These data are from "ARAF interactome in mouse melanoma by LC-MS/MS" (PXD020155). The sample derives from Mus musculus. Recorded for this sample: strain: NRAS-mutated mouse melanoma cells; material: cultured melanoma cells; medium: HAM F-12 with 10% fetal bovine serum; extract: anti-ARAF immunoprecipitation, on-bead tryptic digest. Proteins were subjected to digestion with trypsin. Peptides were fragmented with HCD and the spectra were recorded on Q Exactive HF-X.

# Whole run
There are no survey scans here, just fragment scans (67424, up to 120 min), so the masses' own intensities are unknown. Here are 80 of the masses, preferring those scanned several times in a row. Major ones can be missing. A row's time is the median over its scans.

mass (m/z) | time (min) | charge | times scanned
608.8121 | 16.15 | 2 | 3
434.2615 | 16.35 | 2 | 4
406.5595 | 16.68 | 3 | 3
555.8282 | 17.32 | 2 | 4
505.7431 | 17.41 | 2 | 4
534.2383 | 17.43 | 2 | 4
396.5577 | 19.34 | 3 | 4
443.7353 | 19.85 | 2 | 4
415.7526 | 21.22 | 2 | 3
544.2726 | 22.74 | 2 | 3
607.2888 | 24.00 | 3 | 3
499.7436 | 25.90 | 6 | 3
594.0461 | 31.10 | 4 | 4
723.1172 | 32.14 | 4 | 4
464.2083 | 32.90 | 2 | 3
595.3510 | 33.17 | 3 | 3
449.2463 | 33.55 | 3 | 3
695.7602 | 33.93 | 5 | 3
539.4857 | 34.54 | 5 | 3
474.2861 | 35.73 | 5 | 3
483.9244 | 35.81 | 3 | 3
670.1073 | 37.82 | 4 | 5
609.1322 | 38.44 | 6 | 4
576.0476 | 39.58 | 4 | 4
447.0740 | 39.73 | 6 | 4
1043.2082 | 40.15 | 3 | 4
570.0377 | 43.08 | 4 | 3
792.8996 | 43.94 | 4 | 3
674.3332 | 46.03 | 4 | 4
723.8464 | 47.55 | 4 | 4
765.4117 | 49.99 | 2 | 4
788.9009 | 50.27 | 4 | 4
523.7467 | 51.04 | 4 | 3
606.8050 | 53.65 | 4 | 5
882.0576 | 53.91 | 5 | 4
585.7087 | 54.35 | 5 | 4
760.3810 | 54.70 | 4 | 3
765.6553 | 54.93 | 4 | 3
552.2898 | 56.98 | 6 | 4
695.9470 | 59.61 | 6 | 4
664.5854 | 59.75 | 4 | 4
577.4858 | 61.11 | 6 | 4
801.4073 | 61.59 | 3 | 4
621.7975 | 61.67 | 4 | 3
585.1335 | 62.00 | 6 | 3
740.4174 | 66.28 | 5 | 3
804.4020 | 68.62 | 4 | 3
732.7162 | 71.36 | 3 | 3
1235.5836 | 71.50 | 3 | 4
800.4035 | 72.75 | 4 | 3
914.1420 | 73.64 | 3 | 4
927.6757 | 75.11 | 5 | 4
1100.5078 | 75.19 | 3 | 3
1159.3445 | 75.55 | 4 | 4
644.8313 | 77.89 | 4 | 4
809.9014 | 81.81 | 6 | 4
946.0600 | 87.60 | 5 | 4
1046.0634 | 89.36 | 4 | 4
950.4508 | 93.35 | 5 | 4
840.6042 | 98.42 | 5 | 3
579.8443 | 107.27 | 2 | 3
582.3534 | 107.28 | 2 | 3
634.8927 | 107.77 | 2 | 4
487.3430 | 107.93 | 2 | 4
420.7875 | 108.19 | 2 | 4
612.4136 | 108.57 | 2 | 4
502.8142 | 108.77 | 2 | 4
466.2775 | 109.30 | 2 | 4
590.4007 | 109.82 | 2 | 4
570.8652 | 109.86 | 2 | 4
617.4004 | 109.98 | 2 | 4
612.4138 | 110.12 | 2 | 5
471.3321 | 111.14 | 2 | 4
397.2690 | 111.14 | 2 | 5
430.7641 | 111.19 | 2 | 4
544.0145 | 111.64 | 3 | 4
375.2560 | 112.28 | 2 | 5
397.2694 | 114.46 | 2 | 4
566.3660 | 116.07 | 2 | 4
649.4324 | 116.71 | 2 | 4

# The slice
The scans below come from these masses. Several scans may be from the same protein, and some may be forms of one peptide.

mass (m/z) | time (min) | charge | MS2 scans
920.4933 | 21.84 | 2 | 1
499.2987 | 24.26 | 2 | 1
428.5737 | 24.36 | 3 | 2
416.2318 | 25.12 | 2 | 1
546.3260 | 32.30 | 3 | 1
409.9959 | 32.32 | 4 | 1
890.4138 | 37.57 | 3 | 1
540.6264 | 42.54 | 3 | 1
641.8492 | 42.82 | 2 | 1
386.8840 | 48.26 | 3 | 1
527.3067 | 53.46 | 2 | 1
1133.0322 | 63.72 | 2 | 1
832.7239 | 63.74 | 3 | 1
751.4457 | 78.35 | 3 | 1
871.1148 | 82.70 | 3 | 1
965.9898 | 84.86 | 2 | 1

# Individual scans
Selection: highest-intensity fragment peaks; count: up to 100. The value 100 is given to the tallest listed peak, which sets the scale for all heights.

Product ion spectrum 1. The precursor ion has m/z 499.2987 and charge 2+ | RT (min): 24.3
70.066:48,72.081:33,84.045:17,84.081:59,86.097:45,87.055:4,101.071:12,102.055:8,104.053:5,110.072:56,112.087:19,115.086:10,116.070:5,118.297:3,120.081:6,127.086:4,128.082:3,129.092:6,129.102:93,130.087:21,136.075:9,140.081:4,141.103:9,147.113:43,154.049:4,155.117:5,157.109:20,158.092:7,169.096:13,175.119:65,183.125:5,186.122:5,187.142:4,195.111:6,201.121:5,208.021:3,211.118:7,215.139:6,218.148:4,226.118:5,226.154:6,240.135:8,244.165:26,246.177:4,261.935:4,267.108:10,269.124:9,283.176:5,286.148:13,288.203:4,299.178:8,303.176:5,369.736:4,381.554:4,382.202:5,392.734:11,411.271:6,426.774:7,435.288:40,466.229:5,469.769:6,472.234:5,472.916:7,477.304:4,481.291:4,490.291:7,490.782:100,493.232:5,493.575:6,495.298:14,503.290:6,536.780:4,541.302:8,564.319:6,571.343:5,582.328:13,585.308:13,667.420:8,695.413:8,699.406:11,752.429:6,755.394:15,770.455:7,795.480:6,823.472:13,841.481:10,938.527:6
What it could be:
- RAAPVSLQR, confident
Source protein: PHD and RING finger domain-containing protein 1 (Phrf1, A6H619)
Marked peaks:
490.782	prec-NH3++
175.119	y1
70.066	imm. P
86.097	imm. L/I
72.081	imm. V
157.109	y1-H2O
112.087	imm. R-NH3
495.298	b5
582.328	b6
286.148	y2-NH3
823.472	b8
101.071	imm. Q
699.406	y6
841.481	y8
299.178	b3
695.413	b7
667.420	a7
158.092	y1-NH3
490.291	prec-H2O++
211.118	b2-NH3
770.455	y7
795.480	a8
564.319	b6-H2O
503.290	y4
752.429	y7-H2O
303.176	y2

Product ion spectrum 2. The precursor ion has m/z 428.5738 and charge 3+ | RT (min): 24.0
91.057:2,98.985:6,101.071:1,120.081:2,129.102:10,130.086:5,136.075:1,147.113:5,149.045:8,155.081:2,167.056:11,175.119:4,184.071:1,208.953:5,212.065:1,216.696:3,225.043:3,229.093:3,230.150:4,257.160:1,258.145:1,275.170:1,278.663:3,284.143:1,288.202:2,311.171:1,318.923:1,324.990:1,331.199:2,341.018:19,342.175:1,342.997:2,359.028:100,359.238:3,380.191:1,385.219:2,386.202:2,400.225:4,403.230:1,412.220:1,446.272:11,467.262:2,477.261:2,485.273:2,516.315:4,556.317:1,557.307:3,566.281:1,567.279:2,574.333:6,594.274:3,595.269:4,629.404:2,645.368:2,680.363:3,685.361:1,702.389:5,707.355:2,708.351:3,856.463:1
What it could be:
- TKTPGPGAQSALR, confident
Source protein: Small ribosomal subunit protein uS11 (Rps14, P62264)
Marked peaks:
446.272	y4
574.333	y5
702.389	y7
175.119	y1
230.150	b2
400.225	y8++
557.307	y5-NH3
359.238	y3
278.663	y5-H2O++
485.273	b5
467.262	b5-H2O
331.199	b3
477.261	y10++
645.368	y6
288.202	y2
556.317	y5-H2O
311.171	b7-H2O++
856.463	y9
101.071	imm. Q
685.361	y7-NH3

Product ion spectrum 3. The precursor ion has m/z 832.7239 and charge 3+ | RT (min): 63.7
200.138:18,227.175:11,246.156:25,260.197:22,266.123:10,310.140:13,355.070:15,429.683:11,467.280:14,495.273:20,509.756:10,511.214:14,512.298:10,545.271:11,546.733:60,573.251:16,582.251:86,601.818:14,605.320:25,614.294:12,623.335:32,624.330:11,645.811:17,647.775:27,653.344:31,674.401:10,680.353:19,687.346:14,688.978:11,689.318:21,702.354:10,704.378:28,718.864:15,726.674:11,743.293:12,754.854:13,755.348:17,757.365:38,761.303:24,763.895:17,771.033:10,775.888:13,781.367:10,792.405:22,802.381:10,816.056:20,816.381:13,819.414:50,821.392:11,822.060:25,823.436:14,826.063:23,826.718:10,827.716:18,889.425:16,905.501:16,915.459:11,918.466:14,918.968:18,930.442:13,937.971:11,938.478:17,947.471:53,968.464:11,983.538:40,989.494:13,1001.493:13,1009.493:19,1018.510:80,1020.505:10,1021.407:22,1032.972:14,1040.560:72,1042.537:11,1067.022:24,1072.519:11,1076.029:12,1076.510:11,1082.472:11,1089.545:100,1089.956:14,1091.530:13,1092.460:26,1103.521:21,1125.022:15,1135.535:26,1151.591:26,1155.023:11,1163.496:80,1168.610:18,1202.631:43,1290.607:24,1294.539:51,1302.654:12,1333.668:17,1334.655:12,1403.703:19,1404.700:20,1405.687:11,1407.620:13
What it could be:
- ADRDESSPYAAMLAAQDVAQRCK, confident
Source protein: Small ribosomal subunit protein uS11 (Rps14, P62264)
Marked peaks:
1089.545	y10
582.251	b11++
1018.510	y9
1163.496	b11
546.733	b10++
947.471	y8
1294.539	b12
819.414	y7
1202.631	y11
647.775	b12++
1092.460	b10
605.320	y5
761.303	b7
1404.700	y13
1333.668	y12
573.251	b11-H2O++
511.214	b9++
601.818	y11++
1407.620	b13
930.442	y8-NH3
743.293	b7-H2O
429.683	b8++
1072.519	y10-NH3
545.271	y10++
802.381	y7-NH3
509.756	y9++
826.718	prec-H2O+++

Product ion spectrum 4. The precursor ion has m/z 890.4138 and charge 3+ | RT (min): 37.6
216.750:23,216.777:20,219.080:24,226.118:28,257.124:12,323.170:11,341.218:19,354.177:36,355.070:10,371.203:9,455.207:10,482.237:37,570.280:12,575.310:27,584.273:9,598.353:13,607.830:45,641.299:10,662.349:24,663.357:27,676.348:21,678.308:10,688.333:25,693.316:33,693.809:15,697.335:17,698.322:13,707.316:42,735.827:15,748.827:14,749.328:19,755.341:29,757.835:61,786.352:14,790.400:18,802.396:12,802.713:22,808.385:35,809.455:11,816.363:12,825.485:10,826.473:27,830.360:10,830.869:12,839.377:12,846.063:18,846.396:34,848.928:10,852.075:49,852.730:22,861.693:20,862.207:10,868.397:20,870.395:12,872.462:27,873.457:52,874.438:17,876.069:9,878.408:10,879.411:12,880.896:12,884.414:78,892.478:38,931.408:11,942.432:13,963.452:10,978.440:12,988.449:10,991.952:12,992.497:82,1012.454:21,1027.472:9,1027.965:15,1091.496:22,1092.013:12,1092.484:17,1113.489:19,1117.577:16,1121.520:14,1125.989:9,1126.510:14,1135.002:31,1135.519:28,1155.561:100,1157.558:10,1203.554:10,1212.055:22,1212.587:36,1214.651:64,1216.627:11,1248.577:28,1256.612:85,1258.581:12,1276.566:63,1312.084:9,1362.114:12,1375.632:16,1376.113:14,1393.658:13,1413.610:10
What it could be:
- DMPTGRQPETYHTYTTNTPTTTR, fairly confident
Source protein: Host cell factor 1 (Hcfc1, Q61191)
Marked peaks:
1155.561	y10
1256.612	y11
992.497	y9
884.414	prec-H2O+++
1276.566	b11
757.835	b13++
707.316	b12++
808.385	y21+++
226.118	QP internal
575.310	y5
688.333	y12-H2O++
219.080	a2
1212.055	y21++
1012.454	b9
676.348	y6
749.328	b13-NH3++
1113.489	b10
790.400	y7
697.335	y12++
874.438	y8-NH3
1375.632	y12-H2O
786.352	b7
748.827	b13-H2O++
1393.658	y12
942.432	y16++
839.377	b14++
830.869	b14-NH3++
880.896	b15-H2O++
931.408	b16-H2O++
1203.554	y21-NH3++
1413.610	b12
988.449	b17-H2O++
830.360	b14-H2O++

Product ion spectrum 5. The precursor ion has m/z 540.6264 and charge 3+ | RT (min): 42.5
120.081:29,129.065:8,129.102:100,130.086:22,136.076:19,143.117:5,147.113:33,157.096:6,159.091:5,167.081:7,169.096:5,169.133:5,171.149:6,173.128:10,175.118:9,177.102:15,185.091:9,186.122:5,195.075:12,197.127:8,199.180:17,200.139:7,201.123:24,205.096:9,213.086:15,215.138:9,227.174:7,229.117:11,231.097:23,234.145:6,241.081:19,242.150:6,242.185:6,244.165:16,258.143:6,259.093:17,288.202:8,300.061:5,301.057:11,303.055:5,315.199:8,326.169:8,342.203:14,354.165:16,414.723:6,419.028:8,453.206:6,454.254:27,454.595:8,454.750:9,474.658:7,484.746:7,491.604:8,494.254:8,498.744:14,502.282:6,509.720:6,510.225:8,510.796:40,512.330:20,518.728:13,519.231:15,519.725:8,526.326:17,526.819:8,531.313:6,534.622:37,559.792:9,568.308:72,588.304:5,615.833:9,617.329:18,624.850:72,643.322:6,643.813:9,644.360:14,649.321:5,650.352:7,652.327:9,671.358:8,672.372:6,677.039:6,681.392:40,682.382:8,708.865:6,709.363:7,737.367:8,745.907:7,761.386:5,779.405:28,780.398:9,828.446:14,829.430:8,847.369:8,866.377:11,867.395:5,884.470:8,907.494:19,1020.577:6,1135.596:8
What it could be:
- EELLDIKERPYSK, confident
Source protein: Eukaryotic translation initiation factor 4E transporter (Eif4enif1, Q9EST3)
Marked peaks:
129.102	y1-H2O
624.850	y10++
568.308	y9++
510.796	y8++
681.392	y11++
534.622	prec-H2O+++
147.113	y1
779.405	y6
454.254	y7++
201.123	LD-CO internal
231.097	a2
130.086	y1-NH3
241.081	b2-H2O
907.494	y7
136.076	imm. Y
199.180	LL-CO internal
259.093	b2
354.165	b3-H2O
342.203	LLD internal
229.117	LD internal
559.792	y9-NH3++
454.595	y11+++
1135.596	y9
494.254	y4
227.174	LL internal
650.352	y5
745.907	y12++
242.185	IK internal
234.145	y2
258.143	KE internal
1020.577	y8
502.282	y8-NH3++
761.386	y6-H2O

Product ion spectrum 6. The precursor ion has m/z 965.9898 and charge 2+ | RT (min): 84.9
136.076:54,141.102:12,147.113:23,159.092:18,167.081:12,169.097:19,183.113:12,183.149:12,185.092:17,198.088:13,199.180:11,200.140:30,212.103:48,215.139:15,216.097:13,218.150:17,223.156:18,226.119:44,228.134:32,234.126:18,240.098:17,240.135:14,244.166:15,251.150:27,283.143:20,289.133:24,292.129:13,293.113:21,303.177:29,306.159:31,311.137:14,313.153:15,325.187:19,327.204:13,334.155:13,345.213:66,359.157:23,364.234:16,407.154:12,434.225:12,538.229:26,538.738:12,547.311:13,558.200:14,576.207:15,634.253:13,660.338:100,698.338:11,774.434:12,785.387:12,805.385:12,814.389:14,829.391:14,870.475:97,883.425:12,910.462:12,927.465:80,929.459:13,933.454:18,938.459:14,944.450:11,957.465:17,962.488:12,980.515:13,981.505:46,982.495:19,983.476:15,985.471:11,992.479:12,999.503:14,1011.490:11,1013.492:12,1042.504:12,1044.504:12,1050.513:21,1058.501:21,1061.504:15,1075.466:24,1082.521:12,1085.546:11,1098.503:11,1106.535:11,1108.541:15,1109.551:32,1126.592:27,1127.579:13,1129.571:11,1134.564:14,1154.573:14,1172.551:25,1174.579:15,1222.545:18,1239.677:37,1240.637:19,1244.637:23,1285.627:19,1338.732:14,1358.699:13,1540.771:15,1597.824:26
What it could be:
- WFGSDVLQQPLPSMPTK, confident
Source protein: Eukaryotic translation initiation factor 4E transporter (Eif4enif1, Q9EST3)
Marked peaks:
660.338	y6
870.475	y8
345.213	y3
981.505	y9-NH3
1239.677	y11
306.159	a2
1126.592	y10
1597.824	y15
359.157	GSDV internal
147.113	y1
159.092	imm. W
933.454	b8
1061.504	b9
1338.732	y12
334.155	b2
980.515	y9-H2O
327.204	y3-H2O
292.129	FGS internal
805.385	b7
407.154	FGSD internal

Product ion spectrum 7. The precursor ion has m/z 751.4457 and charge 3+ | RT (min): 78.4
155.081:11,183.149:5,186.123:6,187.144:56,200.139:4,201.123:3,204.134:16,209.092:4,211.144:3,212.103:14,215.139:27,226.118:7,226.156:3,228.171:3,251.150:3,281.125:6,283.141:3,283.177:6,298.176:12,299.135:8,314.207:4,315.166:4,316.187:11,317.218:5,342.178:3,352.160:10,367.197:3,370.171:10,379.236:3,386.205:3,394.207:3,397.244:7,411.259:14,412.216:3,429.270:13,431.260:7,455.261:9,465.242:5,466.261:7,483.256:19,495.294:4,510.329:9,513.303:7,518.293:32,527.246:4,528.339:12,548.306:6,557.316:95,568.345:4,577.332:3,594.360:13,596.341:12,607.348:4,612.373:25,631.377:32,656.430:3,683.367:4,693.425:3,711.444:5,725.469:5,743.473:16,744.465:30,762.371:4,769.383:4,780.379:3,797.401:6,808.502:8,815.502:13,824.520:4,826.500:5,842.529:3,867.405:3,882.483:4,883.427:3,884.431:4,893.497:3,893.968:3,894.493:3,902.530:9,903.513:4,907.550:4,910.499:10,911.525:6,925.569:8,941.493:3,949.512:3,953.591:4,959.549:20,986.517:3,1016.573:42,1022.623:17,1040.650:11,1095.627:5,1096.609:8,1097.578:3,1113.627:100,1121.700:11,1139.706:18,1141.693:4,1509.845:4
What it could be:
- TITLVKSPISVPGGSALISNLGK, confident
Source protein: Host cell factor 1 (Hcfc1, Q61191)
Marked peaks:
1113.627	y12
557.316	y12++
187.144	a2
1016.573	y11
631.377	y6
518.293	y5
744.465	y7
215.139	b2
959.549	y10
483.256	PGGSAL internal
1139.706	b11
1022.623	b10-H2O
743.473	b7
204.134	y2
411.259	b4-H2O
212.103	PGG internal
815.502	y8
429.270	b4
298.176	b3-H2O
528.339	b5
316.187	b3
155.081	PG internal
1121.700	b11-H2O
370.171	PGGSA internal
510.329	b5-H2O
902.530	y9
1096.609	y12-NH3
299.135	PGGS internal
431.260	y4
397.244	PISV internal
186.123	y2-H2O
548.306	y12-H2O++
183.149	PI-CO internal
1095.627	y12-H2O
317.218	y3
314.207	TLV internal
315.166	ISN internal
228.171	VK internal
211.144	PI internal
201.123	IS internal
656.430	b6

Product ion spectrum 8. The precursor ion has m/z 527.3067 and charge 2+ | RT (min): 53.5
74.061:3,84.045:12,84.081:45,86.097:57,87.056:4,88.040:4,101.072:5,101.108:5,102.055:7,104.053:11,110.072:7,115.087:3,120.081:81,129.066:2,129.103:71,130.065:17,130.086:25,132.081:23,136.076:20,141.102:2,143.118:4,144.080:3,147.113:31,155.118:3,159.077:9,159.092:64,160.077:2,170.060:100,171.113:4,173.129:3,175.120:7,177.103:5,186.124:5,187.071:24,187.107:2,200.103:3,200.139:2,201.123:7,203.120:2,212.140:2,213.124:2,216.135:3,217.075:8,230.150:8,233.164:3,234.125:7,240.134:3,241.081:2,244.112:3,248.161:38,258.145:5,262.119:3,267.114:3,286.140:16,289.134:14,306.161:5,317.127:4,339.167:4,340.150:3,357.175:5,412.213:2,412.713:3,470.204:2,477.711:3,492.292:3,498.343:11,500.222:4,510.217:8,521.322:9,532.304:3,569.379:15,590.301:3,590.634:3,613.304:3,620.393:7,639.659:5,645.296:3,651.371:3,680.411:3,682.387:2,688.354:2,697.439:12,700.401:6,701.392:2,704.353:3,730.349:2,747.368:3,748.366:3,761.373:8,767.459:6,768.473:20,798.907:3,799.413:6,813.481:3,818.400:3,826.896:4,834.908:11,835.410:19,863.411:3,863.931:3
What it could be:
- DAVAQAPLLR, confident
Source protein: PHD and RING finger domain-containing protein 1 (Phrf1, A6H619)
Marked peaks:
86.097	imm. L/I
187.071	b2
768.473	y7
286.140	b3
569.379	y5
697.439	y6
84.045	imm. Q-NH3
498.343	y4
159.077	a2
175.120	y1
101.072	imm. Q
258.145	a3
357.175	b4
88.040	a1
339.167	b4-H2O
680.411	y6-NH3

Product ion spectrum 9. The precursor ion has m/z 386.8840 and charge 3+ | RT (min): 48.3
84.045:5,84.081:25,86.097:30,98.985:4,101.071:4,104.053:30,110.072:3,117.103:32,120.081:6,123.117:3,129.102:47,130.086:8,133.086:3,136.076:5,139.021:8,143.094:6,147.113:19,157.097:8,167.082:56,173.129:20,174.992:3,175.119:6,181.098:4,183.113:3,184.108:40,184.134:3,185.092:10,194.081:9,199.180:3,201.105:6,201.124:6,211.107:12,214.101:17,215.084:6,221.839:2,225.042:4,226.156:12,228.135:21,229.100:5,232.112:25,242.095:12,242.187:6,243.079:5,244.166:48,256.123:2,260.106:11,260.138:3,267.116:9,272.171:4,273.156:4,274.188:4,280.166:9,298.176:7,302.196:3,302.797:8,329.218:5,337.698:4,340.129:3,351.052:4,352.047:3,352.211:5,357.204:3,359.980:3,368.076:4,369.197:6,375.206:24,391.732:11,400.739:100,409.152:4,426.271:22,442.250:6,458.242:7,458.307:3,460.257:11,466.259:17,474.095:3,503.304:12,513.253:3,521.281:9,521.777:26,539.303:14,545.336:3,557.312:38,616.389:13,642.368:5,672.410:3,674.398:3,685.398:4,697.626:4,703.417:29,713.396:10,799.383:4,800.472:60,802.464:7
What it could be:
- VQMPSLKMPK, confident
Source protein: AHNAK nucleoprotein 2 (Ahnak2, A0A7N9VR94)
Marked peaks:
400.739	y7++
800.472	y7
167.082	PS-H2O internal
244.166	y2
129.102	y1-H2O
557.312	PSLKM internal
86.097	imm. L/I
104.053	imm. M
703.417	y6
521.777	y9-NH3++
84.081	imm. K-NH3
232.112	QM-CO internal
375.206	y3
426.271	PSLK internal
228.135	b2
173.129	SL-CO internal
147.113	y1
466.259	y8++
616.389	y5
503.304	y4
226.156	y2-H2O
211.107	b2-NH3
260.106	QM internal
391.732	y7-H2O++
460.257	SLKM internal
185.092	PS internal
521.281	y9-H2O++
280.166	PSL-H2O internal
157.097	PS-CO internal
130.086	y1-NH3
458.242	b8++
298.176	PSL internal
201.124	SL internal
242.187	LK internal
201.105	MP-CO internal
352.211	y6++
329.218	SLK internal
84.045	imm. Q-NH3
229.100	MP internal
101.071	imm. Q
183.113	SL-H2O internal

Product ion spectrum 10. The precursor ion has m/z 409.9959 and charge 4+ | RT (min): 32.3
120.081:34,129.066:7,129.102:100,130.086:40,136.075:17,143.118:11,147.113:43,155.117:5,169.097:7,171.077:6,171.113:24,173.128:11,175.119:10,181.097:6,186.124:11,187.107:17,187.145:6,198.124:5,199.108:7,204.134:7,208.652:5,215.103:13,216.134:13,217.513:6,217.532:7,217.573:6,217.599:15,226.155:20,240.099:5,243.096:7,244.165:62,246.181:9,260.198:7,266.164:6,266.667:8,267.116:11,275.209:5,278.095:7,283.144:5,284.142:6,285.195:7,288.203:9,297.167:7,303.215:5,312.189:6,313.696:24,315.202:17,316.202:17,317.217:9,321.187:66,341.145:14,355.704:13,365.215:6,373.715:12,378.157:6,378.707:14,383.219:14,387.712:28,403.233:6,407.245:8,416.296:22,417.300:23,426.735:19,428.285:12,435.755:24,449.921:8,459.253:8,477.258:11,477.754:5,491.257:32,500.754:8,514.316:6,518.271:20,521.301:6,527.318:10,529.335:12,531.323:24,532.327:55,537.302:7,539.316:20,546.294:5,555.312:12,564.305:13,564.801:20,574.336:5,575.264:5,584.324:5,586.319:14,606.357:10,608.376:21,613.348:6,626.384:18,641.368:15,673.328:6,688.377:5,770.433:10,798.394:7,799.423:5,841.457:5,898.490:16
What it could be:
- LGASKPKETVPTLAPK, fairly confident
Source protein: PEST proteolytic signal-containing nuclear protein (Pcnp, Q6P8I4)
Marked peaks:
129.102	y1-H2O
244.165	y2
147.113	y1
130.086	y1-NH3
171.113	b2
313.696	y6++
608.376	y6-H2O
226.155	y2-H2O
626.384	y6
315.202	y3
529.335	y5
428.285	y4
555.312	PKETV internal
143.118	a2
537.302	b6-NH3
312.189	PTL internal

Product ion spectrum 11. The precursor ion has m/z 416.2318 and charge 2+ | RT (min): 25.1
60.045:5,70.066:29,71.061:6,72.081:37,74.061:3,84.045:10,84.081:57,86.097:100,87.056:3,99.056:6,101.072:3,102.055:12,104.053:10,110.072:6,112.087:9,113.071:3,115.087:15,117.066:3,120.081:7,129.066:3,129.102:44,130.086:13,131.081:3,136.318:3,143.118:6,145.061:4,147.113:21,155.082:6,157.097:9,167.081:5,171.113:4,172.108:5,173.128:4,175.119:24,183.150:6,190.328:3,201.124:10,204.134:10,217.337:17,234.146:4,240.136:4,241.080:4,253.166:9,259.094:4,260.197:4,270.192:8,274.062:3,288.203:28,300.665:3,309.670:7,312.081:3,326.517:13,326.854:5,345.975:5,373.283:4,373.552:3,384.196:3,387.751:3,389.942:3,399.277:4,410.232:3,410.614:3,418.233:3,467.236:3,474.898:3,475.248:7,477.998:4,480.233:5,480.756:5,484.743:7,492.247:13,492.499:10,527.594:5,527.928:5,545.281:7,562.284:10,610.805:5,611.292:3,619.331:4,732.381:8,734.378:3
What it could be:
- VGLSGPSSK, confident
Source protein: Host cell factor 1 (Hcfc1, Q61191)
Marked peaks:
86.097	imm. L/I
84.081	imm. K-NH3
129.102	a2
72.081	imm. V
70.066	imm. P
147.113	y1
130.086	y1-NH3
562.284	y6
157.097	b2
732.381	y8
475.248	y5
60.045	imm. S
234.146	y2
418.233	y4

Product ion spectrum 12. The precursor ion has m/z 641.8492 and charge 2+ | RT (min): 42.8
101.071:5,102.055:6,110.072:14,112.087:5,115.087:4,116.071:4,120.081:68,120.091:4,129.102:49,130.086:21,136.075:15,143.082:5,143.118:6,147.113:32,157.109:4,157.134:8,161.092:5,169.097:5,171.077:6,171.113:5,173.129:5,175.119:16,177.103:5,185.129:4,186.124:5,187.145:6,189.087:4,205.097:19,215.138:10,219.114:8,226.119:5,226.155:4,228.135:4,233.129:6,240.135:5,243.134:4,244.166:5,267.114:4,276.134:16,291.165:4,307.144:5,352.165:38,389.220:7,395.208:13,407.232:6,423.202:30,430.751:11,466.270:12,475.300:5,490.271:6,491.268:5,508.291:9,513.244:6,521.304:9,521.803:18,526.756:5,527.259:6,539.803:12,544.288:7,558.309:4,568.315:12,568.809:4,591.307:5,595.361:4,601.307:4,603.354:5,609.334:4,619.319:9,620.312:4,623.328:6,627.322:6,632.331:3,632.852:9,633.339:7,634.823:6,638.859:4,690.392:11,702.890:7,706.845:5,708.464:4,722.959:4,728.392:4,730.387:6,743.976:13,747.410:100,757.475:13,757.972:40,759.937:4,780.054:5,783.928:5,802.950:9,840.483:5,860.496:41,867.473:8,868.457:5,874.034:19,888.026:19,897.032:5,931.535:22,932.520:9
What it could be:
- FGFAIGSQTARK, confident
Source protein: PEST proteolytic signal-containing nuclear protein (Pcnp, Q6P8I4)
Marked peaks:
747.410	y7
120.081	imm. F
129.102	y1-H2O
860.496	y8
352.165	b3
147.113	y1
423.202	b4
931.535	y9
130.086	y1-NH3
205.097	b2
276.134	GFA internal
395.208	a4
466.270	y9++
539.803	y10++
568.315	y11++
430.751	y8++
690.392	y6
157.134	AI-CO internal
219.114	FA internal
389.220	GFAI internal
633.339	prec-NH3++
143.118	IG-CO internal
730.387	y7-NH3
112.087	imm. R-NH3
177.103	a2
101.071	imm. Q
171.113	IG internal
603.354	y5
475.300	y4
185.129	AI internal

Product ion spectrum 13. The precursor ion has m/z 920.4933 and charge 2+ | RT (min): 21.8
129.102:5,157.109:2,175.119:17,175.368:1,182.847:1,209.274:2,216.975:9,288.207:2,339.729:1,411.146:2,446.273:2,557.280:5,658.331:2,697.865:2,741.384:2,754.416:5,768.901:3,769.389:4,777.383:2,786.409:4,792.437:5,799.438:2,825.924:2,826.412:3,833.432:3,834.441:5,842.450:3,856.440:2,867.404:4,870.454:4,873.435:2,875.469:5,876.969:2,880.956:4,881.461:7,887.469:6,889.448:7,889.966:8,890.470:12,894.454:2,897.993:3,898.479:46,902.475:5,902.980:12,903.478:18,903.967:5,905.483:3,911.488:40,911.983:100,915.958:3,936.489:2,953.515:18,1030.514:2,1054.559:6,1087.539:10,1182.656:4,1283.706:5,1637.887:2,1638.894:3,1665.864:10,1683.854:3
Against scan 2, this peptide measures about 556.27 Da heavier. Recurring here: scan 2's y1, y2 and y4. Shifted by that mass: that scan's b2 to 786.409 (b8 here), b3 to 887.469 (b9 here).
What it could be:
- ATGGNRTKTPGPGAQSALR, confident
Source protein: Small ribosomal subunit protein uS11 (Rps14, P62264)
Marked peaks:
911.983	prec-NH3++
911.488	prec-H2O++
953.515	y10
175.119	y1
1665.864	b18
887.469	b9
1054.559	y11
557.280	b6
1283.706	y13
834.441	y17++
769.389	b8-NH3
870.454	b9-NH3
786.409	b8
1182.656	y12
833.432	b18++
768.901	y15-NH3++
658.331	b7
936.489	y10-NH3
741.384	b16++
157.109	y1-H2O
799.438	y8
697.865	b15++
446.273	y4
825.924	y17-NH3++
288.207	y2

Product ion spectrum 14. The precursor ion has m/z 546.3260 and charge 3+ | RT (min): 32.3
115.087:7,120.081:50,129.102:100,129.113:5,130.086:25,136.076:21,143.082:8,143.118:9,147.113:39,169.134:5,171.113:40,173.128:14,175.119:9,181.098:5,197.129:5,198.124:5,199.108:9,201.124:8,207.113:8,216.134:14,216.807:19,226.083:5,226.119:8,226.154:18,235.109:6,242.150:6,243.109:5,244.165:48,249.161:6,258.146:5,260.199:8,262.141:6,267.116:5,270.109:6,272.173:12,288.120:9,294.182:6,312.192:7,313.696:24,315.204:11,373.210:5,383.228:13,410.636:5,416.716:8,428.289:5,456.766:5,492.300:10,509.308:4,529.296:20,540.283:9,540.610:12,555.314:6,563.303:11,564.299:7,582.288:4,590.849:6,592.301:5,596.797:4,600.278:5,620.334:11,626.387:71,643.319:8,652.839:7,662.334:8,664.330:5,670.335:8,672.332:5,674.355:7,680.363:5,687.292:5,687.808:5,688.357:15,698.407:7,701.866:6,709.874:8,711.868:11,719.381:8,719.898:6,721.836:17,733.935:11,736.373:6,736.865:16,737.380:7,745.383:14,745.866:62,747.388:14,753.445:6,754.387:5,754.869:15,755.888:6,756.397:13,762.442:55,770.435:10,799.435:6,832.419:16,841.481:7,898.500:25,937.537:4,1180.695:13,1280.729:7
The same neutral mass as scan 10, at another charge and at about the same time. Recurring here: scan 10's b2, y1, y2, y3, y4, y6 and y6++.
What it could be:
- LGASKPKETVPTLAPK, confident
Source protein: PEST proteolytic signal-containing nuclear protein (Pcnp, Q6P8I4)
Marked peaks:
129.102	y1-H2O
626.387	y6
762.442	y15++
244.165	y2
171.113	b2
147.113	y1
130.086	y1-NH3
313.696	y6++
226.154	y2-H2O
1180.695	y11
383.228	PTLA internal
315.204	y3
733.935	y14++
143.118	a2
698.407	y13++
312.192	PTL internal
555.314	PKETV internal
753.445	y15-H2O++
294.182	PTL-H2O internal
590.849	y11++
242.150	b3
428.289	y4
456.766	b9++
937.537	y9-H2O

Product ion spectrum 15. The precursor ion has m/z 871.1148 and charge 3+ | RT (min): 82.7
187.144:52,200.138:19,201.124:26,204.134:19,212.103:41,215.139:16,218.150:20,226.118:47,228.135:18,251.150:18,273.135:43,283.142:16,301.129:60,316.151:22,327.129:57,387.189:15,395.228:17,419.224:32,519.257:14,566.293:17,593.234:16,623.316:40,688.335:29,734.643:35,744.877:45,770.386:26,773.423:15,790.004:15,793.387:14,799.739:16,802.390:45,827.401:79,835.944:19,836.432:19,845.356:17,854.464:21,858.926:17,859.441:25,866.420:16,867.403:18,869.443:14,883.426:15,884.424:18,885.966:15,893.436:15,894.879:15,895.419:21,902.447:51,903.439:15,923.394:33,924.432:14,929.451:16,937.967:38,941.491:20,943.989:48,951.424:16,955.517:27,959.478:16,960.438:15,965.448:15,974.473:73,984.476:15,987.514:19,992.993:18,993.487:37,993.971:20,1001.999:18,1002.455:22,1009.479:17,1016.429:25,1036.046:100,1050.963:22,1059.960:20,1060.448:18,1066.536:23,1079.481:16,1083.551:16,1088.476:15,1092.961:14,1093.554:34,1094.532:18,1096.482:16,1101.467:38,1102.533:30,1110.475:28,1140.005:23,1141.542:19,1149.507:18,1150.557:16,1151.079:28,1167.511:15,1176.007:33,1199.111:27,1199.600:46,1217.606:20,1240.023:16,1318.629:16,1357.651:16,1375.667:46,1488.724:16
What it could be:
- TIPNDPGFVVTLSNRMNYFQVAK, fairly confident
Source protein: Ubiquitin carboxyl-terminal hydrolase 7 (Usp7, Q6A4J8)
Marked peaks:
1036.046	y18++
187.144	a2
1093.554	y19++
1199.111	y21++
201.124	y2-NH3
941.491	b9
218.150	y2
987.514	y17++
835.944	y14++
200.138	y2-H2O
1001.999	b18-NH3++
799.739	y21+++
1357.651	y11
1150.557	y20++
215.139	b2
924.432	b9-NH3
869.443	y7

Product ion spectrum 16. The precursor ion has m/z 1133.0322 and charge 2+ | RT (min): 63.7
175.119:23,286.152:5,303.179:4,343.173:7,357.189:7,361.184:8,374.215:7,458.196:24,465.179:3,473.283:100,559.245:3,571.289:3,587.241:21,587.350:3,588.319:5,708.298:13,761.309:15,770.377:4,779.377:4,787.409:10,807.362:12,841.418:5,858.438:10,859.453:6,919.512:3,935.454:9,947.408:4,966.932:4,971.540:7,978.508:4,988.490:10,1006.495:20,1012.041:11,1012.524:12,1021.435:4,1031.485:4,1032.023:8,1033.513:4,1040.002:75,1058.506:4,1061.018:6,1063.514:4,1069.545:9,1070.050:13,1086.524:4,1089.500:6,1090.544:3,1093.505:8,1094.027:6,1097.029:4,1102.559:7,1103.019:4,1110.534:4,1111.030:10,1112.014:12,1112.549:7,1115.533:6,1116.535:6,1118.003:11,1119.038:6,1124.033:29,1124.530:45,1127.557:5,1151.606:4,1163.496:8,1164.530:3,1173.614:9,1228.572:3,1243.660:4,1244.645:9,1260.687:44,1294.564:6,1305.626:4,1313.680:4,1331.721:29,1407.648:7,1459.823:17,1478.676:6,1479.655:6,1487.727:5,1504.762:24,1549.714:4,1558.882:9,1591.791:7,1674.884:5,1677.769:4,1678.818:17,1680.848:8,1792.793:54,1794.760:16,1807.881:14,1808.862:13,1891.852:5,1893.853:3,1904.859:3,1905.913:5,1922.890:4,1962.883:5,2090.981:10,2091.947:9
Relative to scan 3, this peptide measures about 231.10 Da lighter. Recurring here: scan 3's b7, b11 and b13. Moved by the same mass: scan 3's y5 to 374.215 (y3 here), y7 to 588.319 (y5 here), y9 to 787.409 (y7 here), y10 to 858.438 (y8 here), y11 to 971.540 (y9 here).
What it could be:
- ADRDESSPYAAMLAAQDVAQR, confident
Source protein: Small ribosomal subunit protein uS11 (Rps14, P62264)
Marked peaks:
473.283	y4
1040.002	y19++
1792.793	b17
1124.530	prec-NH3++
1124.033	prec-H2O++
458.196	b4
1504.762	y14
175.119	y1
587.241	b5
1678.818	y16
761.309	b7
1807.881	y17
2090.981	b20
858.438	y8
787.409	y7
1244.645	y12
1173.614	y11
1163.496	b11
357.189	y3-NH3
1102.559	y10
971.540	y9
1407.648	b13
1591.791	y15
343.173	b3
374.215	y3
1478.676	b14
588.319	y5
1487.727	y14-NH3
1962.883	b19
1891.852	b18
841.418	y8-NH3
286.152	y2-NH3
1677.769	b16
1549.714	b15
1922.890	y18
1031.485	y19-NH3++
1021.435	b9
770.377	y7-NH3
303.179	y2
1904.859	y18-H2O
571.289	y5-NH3
559.245	a5

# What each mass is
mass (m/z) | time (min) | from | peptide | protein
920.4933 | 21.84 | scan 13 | ATGGNRTKTPGPGAQSALR | Rps14
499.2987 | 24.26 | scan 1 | RAAPVSLQR | Phrf1
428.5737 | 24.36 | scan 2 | TKTPGPGAQSALR | Rps14
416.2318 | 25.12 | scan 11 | VGLSGPSSK | Hcfc1
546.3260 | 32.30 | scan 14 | LGASKPKETVPTLAPK | Pcnp
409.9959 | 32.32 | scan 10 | LGASKPKETVPTLAPK | Pcnp
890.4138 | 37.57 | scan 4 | DMPTGRQPETYHTYTTNTPTTTR | Hcfc1
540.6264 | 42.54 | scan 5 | EELLDIKERPYSK | Eif4enif1
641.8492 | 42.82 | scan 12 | FGFAIGSQTARK | Pcnp
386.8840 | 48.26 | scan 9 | VQMPSLKMPK | Ahnak2
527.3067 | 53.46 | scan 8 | DAVAQAPLLR | Phrf1
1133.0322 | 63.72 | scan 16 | ADRDESSPYAAMLAAQDVAQR | Rps14
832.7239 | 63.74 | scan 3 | ADRDESSPYAAMLAAQDVAQRCK | Rps14
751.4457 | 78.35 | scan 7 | TITLVKSPISVPGGSALISNLGK | Hcfc1
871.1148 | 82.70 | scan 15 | TIPNDPGFVVTLSNRMNYFQVAK | Usp7
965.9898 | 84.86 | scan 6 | WFGSDVLQQPLPSMPTK | Eif4enif1

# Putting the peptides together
- Scans 1 and 8: 2 peptides of PHD and RING finger domain-containing protein 1 (Phrf1, A6H619). These scans cover residues 537-545 and 1394-1403 of its 1682 residues.
- Scans 2, 3, 13 and 16: 4 peptides of Small ribosomal subunit protein uS11 (Rps14, P62264). These scans cover residues 64-86 and 99-117 of its 151 residues.
- Scans 4, 7 and 11: 3 peptides of Host cell factor 1 (Hcfc1, Q61191). These scans cover residues 660-682 and 1217-1248 of its 2045 residues.
- Scans 5 and 6: 2 peptides of Eukaryotic translation initiation factor 4E transporter (Eif4enif1, Q9EST3). These scans cover residues 32-44 and 956-972 of its 983 residues.
- Scans 10, 12 and 14: 2 peptides of PEST proteolytic signal-containing nuclear protein (Pcnp, Q6P8I4). These scans cover residues 71-82 and 90-105 of its 178 residues.